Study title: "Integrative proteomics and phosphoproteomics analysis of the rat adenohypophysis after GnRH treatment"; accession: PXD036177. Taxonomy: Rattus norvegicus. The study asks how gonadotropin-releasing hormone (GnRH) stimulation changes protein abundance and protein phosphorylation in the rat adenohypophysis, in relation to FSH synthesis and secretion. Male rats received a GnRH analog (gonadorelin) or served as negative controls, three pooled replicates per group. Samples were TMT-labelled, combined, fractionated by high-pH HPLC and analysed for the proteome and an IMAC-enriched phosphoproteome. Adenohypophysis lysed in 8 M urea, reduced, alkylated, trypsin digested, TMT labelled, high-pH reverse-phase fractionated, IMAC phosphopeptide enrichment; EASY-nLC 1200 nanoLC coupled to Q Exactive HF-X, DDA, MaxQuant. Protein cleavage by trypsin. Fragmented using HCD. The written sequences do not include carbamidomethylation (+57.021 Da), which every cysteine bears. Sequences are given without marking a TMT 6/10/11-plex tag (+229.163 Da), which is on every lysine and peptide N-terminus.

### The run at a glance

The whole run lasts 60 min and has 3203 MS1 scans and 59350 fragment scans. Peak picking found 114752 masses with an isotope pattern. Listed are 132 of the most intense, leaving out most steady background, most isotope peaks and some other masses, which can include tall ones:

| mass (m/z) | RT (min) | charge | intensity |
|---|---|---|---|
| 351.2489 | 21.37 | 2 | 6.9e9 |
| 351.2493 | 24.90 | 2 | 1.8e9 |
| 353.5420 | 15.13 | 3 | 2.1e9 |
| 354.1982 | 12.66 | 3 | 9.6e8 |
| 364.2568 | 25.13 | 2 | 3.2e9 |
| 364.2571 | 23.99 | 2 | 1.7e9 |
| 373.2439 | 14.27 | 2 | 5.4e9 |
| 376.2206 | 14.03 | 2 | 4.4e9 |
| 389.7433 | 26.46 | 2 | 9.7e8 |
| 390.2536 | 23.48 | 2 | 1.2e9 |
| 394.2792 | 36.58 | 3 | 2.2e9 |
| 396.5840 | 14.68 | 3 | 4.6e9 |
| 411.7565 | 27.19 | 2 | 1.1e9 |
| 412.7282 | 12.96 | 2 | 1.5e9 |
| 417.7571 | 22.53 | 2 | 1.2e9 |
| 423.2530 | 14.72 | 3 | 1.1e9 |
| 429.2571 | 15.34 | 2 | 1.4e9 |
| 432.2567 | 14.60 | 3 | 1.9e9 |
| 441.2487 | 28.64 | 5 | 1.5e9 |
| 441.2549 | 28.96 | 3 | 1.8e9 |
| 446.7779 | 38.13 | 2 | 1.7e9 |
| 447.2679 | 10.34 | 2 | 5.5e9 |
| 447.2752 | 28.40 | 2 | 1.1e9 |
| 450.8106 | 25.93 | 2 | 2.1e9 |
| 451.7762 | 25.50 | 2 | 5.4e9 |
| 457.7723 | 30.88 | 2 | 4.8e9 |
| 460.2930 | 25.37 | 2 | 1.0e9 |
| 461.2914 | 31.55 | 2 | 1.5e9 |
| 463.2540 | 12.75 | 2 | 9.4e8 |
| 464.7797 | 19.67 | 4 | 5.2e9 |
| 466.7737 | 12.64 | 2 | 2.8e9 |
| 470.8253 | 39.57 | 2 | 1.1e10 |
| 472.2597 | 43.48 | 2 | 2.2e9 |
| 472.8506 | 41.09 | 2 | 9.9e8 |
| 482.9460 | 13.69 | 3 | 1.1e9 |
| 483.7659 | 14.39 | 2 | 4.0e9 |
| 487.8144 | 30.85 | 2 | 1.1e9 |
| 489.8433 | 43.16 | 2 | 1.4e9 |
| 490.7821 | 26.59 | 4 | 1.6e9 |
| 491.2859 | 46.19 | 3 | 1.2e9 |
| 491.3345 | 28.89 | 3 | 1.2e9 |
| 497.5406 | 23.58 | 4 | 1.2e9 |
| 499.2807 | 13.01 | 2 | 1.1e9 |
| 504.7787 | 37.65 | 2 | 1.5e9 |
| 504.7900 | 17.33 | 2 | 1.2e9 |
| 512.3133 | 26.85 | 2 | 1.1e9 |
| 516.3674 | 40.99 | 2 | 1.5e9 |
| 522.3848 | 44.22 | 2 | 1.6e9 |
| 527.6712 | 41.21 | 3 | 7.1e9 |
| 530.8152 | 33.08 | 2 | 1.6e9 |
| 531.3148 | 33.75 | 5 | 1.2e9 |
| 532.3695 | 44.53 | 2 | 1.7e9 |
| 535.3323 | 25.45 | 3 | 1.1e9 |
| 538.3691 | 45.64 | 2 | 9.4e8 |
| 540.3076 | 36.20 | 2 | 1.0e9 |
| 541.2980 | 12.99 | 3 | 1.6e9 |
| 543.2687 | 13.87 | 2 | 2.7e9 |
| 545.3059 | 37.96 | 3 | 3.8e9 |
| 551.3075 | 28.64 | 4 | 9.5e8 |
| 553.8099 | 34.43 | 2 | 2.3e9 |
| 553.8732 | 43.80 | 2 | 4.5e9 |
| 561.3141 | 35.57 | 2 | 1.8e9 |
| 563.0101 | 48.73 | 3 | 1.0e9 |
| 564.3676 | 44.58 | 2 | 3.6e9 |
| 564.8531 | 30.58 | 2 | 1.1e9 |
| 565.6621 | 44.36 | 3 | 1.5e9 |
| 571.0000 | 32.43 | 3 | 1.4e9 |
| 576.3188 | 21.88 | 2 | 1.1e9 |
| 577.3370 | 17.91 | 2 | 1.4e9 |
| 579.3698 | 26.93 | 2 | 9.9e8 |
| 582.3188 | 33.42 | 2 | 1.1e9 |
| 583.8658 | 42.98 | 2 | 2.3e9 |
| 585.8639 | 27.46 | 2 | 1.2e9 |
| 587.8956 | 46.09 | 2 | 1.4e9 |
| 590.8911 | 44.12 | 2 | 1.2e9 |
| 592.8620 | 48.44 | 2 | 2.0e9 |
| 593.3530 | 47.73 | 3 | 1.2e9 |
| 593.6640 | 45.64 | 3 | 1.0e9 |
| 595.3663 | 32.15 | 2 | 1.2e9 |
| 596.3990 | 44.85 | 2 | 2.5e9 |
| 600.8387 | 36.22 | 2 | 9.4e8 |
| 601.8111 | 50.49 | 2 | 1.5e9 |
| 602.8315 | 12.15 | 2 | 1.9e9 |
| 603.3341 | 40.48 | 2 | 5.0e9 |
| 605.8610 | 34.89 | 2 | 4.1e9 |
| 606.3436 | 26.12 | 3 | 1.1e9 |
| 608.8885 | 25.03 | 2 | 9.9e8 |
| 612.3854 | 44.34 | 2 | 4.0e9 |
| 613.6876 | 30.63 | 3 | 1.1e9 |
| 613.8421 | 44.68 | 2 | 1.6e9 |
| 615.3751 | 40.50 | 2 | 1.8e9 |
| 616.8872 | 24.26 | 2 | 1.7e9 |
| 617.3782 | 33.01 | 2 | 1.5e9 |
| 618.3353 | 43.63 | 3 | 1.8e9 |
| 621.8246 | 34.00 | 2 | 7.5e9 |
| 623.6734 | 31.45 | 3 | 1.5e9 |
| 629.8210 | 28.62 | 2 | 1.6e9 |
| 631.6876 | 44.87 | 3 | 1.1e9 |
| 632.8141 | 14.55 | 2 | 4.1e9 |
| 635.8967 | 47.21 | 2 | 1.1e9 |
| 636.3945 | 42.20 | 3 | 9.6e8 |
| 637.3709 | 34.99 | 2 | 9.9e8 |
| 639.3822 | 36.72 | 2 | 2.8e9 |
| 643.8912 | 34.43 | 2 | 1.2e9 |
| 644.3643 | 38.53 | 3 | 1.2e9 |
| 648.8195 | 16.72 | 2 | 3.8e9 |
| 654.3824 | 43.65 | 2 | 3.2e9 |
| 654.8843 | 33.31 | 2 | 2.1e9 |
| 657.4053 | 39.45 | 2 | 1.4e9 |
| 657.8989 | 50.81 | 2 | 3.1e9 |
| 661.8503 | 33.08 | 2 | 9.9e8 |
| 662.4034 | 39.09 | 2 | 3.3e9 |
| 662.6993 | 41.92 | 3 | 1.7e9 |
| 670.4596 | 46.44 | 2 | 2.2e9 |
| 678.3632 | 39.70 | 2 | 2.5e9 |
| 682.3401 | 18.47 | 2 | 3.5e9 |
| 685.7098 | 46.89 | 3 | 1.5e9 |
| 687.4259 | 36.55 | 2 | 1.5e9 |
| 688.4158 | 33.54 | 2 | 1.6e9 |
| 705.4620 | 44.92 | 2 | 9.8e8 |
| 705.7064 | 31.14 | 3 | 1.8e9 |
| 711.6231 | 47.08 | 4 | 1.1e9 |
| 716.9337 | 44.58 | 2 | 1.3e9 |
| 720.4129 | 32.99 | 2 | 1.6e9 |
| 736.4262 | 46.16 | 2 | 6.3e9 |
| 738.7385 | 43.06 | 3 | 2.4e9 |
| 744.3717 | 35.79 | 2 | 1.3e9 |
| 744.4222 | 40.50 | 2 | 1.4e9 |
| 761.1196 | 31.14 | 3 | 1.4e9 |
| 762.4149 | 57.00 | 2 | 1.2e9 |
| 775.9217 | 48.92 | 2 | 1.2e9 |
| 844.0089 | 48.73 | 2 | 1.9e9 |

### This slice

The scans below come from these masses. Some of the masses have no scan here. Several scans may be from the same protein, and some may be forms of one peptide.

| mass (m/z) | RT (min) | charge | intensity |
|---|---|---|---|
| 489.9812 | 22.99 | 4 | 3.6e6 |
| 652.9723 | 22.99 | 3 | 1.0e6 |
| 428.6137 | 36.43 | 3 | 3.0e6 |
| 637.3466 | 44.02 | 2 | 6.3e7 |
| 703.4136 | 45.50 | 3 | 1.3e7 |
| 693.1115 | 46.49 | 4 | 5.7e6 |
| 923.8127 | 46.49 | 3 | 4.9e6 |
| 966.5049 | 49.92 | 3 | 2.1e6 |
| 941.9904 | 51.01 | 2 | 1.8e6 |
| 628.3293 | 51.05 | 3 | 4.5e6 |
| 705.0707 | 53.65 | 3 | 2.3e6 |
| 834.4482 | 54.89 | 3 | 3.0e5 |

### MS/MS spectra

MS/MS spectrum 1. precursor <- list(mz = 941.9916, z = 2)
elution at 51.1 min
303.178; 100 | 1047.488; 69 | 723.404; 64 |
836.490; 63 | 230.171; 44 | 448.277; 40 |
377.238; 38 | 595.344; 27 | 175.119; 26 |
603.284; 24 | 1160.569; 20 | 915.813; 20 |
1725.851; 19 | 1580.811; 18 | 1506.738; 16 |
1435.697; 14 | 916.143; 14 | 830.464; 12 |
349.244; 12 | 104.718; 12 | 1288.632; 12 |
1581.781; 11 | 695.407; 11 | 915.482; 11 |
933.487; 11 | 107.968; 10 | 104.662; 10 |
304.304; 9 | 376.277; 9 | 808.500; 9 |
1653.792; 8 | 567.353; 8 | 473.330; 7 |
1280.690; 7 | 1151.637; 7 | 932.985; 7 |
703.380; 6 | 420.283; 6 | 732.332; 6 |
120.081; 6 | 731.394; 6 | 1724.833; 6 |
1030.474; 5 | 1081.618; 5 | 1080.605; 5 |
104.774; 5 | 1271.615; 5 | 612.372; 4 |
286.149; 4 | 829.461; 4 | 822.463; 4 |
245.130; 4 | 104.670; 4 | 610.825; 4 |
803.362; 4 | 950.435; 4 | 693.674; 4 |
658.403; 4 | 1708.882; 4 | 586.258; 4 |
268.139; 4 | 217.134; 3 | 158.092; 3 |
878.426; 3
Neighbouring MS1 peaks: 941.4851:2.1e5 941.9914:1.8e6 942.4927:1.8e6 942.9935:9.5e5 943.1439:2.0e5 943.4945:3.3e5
Possible sequences:
#1 FAFQLPFAEGAGDGAR: 99%
From: Protein phosphatase 1, regulatory subunit 3F (Ppp1r3f, A0A8I6AHW4)
Annotation:
120.081	F immonium
158.092	y1-NH3
175.119	y1
217.134	int PF-CO
230.171	whole tag
245.130	int PF
286.149	y3-NH3
303.178	y3
349.244	a1
377.238	b1
420.283	a2
448.277	b2
567.353	a3
586.258	y7-NH3
595.344	b3
603.284	y7
695.407	a4
723.404	b4
732.332	y8
803.362	y9
836.490	b5
932.985	prec-H2O++
933.487	prec-H2O++ isotope
950.435	y10
1047.488	y11
1080.605	b7
1081.618	b7 isotope
1151.637	b8
1160.569	y12
1271.615	y13-NH3
1280.690	b9
1288.632	y13
1435.697	y14
1506.738	y15
1580.811	b13

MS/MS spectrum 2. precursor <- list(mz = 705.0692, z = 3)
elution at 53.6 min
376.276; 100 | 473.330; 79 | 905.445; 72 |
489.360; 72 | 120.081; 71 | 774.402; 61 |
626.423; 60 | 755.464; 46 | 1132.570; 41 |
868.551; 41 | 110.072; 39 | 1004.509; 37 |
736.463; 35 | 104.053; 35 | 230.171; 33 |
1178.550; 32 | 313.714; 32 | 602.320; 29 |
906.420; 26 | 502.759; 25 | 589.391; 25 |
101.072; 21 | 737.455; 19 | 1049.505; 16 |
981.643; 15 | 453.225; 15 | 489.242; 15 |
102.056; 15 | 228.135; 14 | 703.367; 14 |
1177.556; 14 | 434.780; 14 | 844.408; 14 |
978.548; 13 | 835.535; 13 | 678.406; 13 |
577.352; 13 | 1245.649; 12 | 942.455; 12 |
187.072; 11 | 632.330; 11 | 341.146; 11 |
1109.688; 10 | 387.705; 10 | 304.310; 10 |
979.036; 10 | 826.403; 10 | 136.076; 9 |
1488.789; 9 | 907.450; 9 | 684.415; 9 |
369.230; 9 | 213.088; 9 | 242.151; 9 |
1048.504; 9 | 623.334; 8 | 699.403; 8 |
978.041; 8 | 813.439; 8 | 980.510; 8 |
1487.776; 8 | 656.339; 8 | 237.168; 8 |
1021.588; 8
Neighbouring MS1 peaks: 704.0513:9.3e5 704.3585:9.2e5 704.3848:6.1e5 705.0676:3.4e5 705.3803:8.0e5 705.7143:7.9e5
Possible sequences:
#1 LCEAAMVQILEHLK: 99%
From: VPS35 endosomal protein-sorting factor-like (Vps35l, Q5XI83)
Annotation:
101.072	Q immonium
102.056	E immonium
104.053	M immonium
110.072	H immonium
228.135	int VQ
230.171	whole tag
242.151	int QI
313.714	y3++
369.230	y4-H2O++
376.276	y1
434.780	y5++
489.360	y2
626.423	y3
632.330	b3
699.403	prec-NH3+++
703.367	b4
737.455	y4-H2O
755.464	y4
774.402	b5
868.551	y5
905.445	b6
981.643	y6
1004.509	b7
1109.688	y7
1132.570	b8
1245.649	b9
1487.776	b11
1488.789	b11 isotope

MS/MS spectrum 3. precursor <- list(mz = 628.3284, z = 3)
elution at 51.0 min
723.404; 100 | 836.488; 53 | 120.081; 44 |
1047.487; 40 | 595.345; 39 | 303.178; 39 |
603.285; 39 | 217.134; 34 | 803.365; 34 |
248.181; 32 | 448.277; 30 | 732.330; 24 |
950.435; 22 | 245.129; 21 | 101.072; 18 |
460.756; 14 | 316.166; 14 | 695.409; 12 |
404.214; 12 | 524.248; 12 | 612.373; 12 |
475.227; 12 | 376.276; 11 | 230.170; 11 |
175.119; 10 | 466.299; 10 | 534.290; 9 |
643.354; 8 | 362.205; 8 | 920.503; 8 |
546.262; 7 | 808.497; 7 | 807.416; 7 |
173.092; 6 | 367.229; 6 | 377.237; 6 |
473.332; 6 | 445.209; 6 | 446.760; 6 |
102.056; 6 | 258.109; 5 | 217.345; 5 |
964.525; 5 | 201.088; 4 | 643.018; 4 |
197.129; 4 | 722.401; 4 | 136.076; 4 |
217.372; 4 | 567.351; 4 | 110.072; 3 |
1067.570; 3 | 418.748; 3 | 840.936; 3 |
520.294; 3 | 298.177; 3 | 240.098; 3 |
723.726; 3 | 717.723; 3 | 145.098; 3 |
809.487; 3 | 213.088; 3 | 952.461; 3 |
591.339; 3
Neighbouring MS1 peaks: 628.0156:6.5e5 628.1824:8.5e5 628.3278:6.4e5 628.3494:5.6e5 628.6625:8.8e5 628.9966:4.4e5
Same neutral mass as scan 1, at another charge and at about the same time. The peaks in common include scan 1's b5, y1, y3, y7, y8, y9, y10 and y11.
Possible sequences:
#1 FAFQLPFAEGAGDGAR: 99%
From: Protein phosphatase 1, regulatory subunit 3F (Ppp1r3f, A0A8I6AHW4)
Annotation:
101.072	Q immonium
102.056	E immonium
120.081	F immonium
173.092	int AE-CO
175.119	y1
201.088	int AE
217.134	int PF-CO
230.170	whole tag
240.098	int AEG-H2O
245.129	int PF
258.109	int AEG
303.178	y3
316.166	int PFA
377.237	b1
445.209	int PFAE
448.277	b2
475.227	y5
524.248	y11++
546.262	y6
567.351	a3
595.345	b3
603.285	y7
695.409	a4
723.404	b4
732.330	y8
803.365	y9
808.497	a5
836.488	b5
950.435	y10
1047.487	y11

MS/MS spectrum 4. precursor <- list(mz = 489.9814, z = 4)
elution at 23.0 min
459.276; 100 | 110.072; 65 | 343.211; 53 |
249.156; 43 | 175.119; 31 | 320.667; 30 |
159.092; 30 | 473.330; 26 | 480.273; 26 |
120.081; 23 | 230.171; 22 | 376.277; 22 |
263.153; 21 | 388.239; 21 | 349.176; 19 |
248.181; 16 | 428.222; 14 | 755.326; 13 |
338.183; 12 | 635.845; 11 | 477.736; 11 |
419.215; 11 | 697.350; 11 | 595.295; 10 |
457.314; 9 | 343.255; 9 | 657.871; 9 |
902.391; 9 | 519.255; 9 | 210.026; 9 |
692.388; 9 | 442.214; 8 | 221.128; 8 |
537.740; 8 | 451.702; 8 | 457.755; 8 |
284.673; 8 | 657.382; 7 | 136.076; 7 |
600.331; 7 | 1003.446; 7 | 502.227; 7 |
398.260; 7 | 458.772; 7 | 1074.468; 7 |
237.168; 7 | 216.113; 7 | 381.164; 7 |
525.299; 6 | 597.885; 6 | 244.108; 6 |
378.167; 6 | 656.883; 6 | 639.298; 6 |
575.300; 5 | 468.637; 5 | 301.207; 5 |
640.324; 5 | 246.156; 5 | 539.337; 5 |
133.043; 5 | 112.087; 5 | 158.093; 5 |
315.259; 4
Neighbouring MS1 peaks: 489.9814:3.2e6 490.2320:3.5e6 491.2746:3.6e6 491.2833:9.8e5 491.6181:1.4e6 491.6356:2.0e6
Possible sequences:
#1 ASHDGWATFCDHPAR: 99%
From: Protein phosphatase 1, regulatory subunit 3F (Ppp1r3f, A0A8I6AHW4)
Annotation:
110.072	H immonium
112.087	R-NH3 immonium
120.081	F immonium
133.043	C(cam) immonium
158.093	y1-NH3
159.092	W immonium
175.119	y1
216.113	int GW-CO
230.171	whole tag
244.108	int GW
246.156	y2
263.153	b3++
301.207	b1
320.667	b4++
343.211	y3
349.176	b5++
378.167	y6++
388.239	b2
442.214	b6++
451.702	y7++
477.736	b7++
480.273	y4
502.227	y8++
519.255	b8-H2O++
525.299	b3
537.740	y9++
595.295	y5
640.324	b4
697.350	b5
755.326	y6
902.391	y7
1003.446	y8
1074.468	y9

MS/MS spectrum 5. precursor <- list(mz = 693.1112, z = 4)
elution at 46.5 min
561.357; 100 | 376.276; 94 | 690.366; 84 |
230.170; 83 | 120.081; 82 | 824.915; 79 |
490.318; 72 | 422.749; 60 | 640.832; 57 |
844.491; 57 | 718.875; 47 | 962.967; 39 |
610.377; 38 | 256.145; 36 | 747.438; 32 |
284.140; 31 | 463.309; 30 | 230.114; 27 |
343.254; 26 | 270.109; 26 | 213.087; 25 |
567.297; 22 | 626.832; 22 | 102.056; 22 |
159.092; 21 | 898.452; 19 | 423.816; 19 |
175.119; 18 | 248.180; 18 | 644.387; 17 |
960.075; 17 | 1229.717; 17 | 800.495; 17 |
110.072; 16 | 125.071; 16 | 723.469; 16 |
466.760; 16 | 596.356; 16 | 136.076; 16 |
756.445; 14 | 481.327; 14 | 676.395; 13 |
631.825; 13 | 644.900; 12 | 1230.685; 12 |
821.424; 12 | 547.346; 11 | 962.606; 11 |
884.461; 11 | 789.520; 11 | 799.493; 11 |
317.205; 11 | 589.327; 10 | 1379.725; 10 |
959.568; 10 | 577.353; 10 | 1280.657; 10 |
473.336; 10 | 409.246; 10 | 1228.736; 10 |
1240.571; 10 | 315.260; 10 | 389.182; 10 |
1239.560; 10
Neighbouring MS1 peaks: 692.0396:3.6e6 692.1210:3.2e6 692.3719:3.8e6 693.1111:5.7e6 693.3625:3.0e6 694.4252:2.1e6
Possible sequences:
#1 DKDDNSFVGPDFEPWANK at M+1: 99%
From: VPS35 endosomal protein-sorting factor-like (Vps35l, Q5XI83)
Annotation:
102.056	E immonium
120.081	F immonium
159.092	W immonium
213.087	int PD
230.170	whole tag
256.145	int PW-CO
270.109	int GPD
284.140	int PW
317.205	a1
376.276	y1
409.246	b3++
422.749	y5++
466.760	b4++
490.318	y2
561.357	y3
567.297	b6++
631.825	b7-H2O++
640.832	b7++
690.366	b8++
718.875	b9++
747.438	y4
824.915	b11++
844.491	y5
898.452	b12++
962.967	b13++
1280.657	b7
1379.725	b8

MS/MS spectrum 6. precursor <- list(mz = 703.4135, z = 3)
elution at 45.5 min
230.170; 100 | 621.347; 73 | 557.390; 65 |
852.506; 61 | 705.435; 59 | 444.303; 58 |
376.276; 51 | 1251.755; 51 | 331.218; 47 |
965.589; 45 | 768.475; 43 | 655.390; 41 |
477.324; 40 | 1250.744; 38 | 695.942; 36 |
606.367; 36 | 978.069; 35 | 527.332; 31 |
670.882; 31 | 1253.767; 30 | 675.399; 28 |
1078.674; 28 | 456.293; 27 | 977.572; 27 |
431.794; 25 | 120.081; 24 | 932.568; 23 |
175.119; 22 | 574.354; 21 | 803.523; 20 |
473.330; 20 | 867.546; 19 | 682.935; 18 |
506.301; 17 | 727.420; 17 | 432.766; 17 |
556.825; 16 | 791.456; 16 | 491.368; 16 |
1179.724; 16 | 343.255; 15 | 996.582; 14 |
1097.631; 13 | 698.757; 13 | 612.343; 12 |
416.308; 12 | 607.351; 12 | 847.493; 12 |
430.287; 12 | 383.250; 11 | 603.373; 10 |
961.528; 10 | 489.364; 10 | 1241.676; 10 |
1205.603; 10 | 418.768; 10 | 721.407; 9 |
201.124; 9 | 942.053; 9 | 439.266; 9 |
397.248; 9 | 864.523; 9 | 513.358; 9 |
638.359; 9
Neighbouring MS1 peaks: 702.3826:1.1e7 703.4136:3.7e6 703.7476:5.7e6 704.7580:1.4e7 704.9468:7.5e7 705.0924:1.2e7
Possible sequences:
#1 RNPPVAFTEVLQAPAIR: 99%
From: Protein phosphatase 1, regulatory subunit 3F (Ppp1r3f, A0A8I6AHW4)
Annotation:
120.081	F immonium
175.119	y1
230.170	whole tag
397.248	b5++
432.766	b6++
439.266	y4-NH3
456.293	y4
506.301	b7++
527.332	y5
556.825	b8++
612.343	b9-H2O++
621.347	b9++
638.359	y6-NH3
655.390	y6
670.882	b10++
727.420	b11++
768.475	y7
791.456	b12++
847.493	b6-NH3
864.523	b6
867.546	y8
996.582	y9
1097.631	y10
1241.676	b9

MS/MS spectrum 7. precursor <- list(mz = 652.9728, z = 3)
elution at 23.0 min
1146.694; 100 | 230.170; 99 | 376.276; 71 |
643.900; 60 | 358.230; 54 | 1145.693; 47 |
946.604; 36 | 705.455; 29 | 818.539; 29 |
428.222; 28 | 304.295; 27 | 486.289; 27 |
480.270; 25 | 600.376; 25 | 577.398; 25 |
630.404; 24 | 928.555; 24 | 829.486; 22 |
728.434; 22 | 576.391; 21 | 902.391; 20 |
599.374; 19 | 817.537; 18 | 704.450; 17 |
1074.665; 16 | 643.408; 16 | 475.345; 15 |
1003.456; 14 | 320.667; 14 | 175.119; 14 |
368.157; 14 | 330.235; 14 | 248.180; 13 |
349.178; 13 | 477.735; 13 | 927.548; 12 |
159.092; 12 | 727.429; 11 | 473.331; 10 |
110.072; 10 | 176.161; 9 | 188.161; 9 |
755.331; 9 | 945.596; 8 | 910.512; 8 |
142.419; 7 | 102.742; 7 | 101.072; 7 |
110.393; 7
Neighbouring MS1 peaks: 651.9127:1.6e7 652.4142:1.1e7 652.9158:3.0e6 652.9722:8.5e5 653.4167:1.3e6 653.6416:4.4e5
The same neutral mass as scan 4, in a different charge state and at about the same time. Shared peaks include scan 4's b4++, b5++, b7++, y1, y4, y6, y7 and y8.
Possible sequences:
#1 ASHDGWATFCDHPAR: 90%
From: Protein phosphatase 1, regulatory subunit 3F (Ppp1r3f, A0A8I6AHW4)
Annotation:
110.072	H immonium
159.092	W immonium
175.119	y1
230.170	whole tag
320.667	b4++
349.178	b5++
477.735	b7++
480.270	y4
755.331	y6
902.391	y7
1003.456	y8
Apparently also in the isolation window: QQLQTVK (2+, m/z 651.91): y1 376.276, y2 475.345, b2 486.289, y3 576.391, b3 599.374, y4 704.450, b4 727.429, y5 817.537, b6 927.548, y6 945.596

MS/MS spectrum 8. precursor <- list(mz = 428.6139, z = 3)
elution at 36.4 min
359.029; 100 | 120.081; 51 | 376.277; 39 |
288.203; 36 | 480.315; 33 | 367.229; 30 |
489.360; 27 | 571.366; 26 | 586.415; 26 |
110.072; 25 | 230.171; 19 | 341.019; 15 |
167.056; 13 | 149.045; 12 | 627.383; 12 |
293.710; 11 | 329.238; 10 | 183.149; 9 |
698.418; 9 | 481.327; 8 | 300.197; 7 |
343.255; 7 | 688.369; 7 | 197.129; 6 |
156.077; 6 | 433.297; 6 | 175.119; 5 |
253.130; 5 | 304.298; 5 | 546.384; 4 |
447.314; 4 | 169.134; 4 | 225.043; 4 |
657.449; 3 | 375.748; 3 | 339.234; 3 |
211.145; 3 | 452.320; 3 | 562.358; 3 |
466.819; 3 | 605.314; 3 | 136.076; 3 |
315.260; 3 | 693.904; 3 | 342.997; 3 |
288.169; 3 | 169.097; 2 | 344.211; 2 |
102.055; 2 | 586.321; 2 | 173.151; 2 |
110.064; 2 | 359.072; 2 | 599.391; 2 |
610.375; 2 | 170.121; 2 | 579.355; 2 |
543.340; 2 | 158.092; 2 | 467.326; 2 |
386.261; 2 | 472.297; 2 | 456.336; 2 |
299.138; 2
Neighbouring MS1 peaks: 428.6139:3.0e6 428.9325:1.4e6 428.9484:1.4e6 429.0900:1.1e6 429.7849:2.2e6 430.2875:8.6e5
Possible sequences:
#1 HLFAPLK: 99%
From: DNA (cytosine-5)-methyltransferase 3A (Dnmt3a, Q1LZ53)
Annotation:
110.072	H immonium
120.081	F immonium
169.097	int AP
183.149	int PL-CO
211.145	int PL
230.171	whole tag
293.710	y3++
339.234	a1
367.229	b1
376.277	y1
452.320	a2
480.315	b2
489.360	y2
586.415	y3
599.391	a3
627.383	b3
657.449	y4
698.418	b4

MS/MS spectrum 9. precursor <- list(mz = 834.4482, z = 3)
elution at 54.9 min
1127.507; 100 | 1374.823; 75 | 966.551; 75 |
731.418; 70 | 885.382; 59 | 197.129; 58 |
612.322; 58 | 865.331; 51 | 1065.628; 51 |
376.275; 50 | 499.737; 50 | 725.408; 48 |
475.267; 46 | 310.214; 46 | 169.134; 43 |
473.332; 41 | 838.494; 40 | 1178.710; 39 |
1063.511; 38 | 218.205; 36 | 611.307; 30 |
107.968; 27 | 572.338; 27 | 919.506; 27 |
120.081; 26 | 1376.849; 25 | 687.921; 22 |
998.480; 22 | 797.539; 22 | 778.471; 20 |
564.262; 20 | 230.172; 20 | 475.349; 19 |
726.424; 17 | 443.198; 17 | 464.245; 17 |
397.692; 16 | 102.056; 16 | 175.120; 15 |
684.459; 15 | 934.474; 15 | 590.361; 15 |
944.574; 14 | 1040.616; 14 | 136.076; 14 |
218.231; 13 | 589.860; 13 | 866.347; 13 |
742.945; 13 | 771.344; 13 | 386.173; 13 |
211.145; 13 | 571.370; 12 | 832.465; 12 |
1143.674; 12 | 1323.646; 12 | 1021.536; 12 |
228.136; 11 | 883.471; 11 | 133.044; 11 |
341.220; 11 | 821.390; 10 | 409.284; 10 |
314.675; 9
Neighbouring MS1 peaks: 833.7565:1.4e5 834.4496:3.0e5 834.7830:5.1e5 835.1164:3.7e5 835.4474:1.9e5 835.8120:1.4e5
Possible sequences:
#1 SM[+15.9949]FCNLEPVLVQLIHSVNR: 99%
From: VPS35 endosomal protein-sorting factor-like (Vps35l, Q5XI83)
Annotation:
102.056	E immonium
120.081	F immonium
133.044	C(cam) immonium
169.134	int PV-CO
175.120	y1
197.129	int PV
228.136	int NL
230.172	whole tag
310.214	int PVL
341.220	int LVQ
409.284	int PVLV
464.245	b2
475.267	y4
589.860	y10++
590.361	y10++ isotope
611.307	b3
612.322	y5
687.921	y12++
725.408	y6
771.344	b4
821.390	b5-CH4SO
838.494	y7
885.382	b5
934.474	b6-CH4SO
966.551	y8
998.480	b6
1063.511	b7-CH4SO
1065.628	y9
1127.507	b7
1178.710	y10
1323.646	b9
1374.823	y12

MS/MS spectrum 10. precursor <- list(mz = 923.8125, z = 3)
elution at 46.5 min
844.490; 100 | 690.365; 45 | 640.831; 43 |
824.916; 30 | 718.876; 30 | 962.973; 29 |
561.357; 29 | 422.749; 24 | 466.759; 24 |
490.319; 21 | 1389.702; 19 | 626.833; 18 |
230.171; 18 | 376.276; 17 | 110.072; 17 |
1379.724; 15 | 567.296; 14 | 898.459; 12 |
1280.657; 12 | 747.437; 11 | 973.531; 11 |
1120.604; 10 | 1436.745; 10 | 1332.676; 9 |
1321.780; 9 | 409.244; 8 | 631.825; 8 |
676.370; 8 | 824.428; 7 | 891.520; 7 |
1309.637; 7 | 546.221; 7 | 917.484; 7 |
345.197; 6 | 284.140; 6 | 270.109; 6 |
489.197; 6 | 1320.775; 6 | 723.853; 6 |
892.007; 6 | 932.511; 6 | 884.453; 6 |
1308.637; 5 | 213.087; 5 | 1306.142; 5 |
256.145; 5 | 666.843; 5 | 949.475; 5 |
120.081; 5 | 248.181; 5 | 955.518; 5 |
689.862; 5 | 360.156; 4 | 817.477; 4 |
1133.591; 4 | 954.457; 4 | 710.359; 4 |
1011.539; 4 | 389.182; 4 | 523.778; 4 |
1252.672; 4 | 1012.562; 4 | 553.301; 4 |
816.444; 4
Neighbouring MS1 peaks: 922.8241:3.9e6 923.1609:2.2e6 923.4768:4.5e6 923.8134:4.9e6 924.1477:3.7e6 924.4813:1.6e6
Possible sequences:
#1 DKDDNSFVGPDFEPWANK at M+1: 99%
From: VPS35 endosomal protein-sorting factor-like (Vps35l, Q5XI83)
Annotation:
120.081	F immonium
213.087	int PD
230.171	whole tag
256.145	int PW-CO
270.109	int GPD
284.140	int PW
345.197	b1
360.156	int PDF
376.276	y1
409.244	b3++
422.749	y5++
466.759	b4++
489.197	int PDFE
490.319	y2
523.778	b5++
561.357	y3
567.296	b6++
631.825	b7-H2O++
640.831	b7++
666.843	y9++
690.365	b8++
710.359	b9-NH3++
718.876	b9++
747.437	y4
817.477	b3
824.916	b11++
844.490	y5
898.459	b12++
932.511	b4
954.457	b13-NH3++
955.518	y6-H2O
962.973	b13++
973.531	y6
1120.604	y7
1133.591	b6
1280.657	b7
1332.676	y9
1379.724	b8
1389.702	y10
1436.745	b9

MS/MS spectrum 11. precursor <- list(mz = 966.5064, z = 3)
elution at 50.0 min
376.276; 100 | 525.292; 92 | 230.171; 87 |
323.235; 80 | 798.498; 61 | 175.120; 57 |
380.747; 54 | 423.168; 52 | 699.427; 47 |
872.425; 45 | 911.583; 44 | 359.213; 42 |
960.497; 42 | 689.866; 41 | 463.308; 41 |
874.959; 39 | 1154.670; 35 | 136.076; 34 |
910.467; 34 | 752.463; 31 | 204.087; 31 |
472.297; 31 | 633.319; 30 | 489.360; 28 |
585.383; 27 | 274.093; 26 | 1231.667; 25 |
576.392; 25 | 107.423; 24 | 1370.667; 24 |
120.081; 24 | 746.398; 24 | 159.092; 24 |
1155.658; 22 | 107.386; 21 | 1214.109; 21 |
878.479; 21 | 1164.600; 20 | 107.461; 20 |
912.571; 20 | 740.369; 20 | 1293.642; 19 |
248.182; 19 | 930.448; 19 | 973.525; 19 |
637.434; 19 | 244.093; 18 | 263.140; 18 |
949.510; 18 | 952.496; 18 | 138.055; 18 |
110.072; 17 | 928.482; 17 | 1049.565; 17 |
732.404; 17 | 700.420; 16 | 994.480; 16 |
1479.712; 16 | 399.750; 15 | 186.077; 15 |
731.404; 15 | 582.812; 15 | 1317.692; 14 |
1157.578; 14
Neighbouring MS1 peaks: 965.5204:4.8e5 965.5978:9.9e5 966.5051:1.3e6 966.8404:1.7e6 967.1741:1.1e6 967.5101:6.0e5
Possible sequences:
#1 ELLNVIQDYTWEDSSDDKIR: 99%
From: VPS35 endosomal protein-sorting factor-like (Vps35l, Q5XI83)
Annotation:
136.076	Y immonium
159.092	W immonium
175.120	y1
230.171	whole tag
244.093	int QD
323.235	y3++
359.213	b1
380.747	y4++
472.297	b2
525.292	y7++
582.812	y8++
585.383	b3
699.427	b4
740.369	y10++
798.498	b5
872.425	y12++
911.583	b6
960.497	prec-H2O+++
1049.565	y7
1154.670	b8
1164.600	y8
1293.642	y9
1479.712	y10

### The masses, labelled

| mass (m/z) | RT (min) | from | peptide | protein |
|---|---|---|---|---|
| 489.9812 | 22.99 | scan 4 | ASHDGWATFCDHPAR | Ppp1r3f |
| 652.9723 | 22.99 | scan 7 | ASHDGWATFCDHPAR | Ppp1r3f |
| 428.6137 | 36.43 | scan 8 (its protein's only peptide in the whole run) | HLFAPLK | Dnmt3a (rests on one peptide) |
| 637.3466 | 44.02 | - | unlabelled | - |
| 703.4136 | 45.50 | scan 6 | RNPPVAFTEVLQAPAIR | Ppp1r3f |
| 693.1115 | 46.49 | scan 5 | DKDDNSFVGPDFEPWANK at M+1 | Vps35l |
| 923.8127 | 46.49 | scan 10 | DKDDNSFVGPDFEPWANK at M+1 | Vps35l |
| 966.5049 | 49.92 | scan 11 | ELLNVIQDYTWEDSSDDKIR | Vps35l |
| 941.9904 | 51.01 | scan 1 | FAFQLPFAEGAGDGAR | Ppp1r3f |
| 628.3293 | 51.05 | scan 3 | FAFQLPFAEGAGDGAR | Ppp1r3f |
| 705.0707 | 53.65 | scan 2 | LCEAAMVQILEHLK | Vps35l |
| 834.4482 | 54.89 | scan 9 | SM[+15.9949]FCNLEPVLVQLIHSVNR | Vps35l |

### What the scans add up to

- Scans 1, 3, 4, 6 and 7: 3 peptides of Protein phosphatase 1, regulatory subunit 3F (Ppp1r3f, A0A8I6AHW4). These scans cover residues 182-196, 242-257 and 397-413 of its 801 residues.
- Scans 2, 5, 9, 10 and 11: 4 peptides of VPS35 endosomal protein-sorting factor-like (Vps35l, Q5XI83). These scans cover residues 103-120, 635-653, 773-792 and 836-849 of its 936 residues.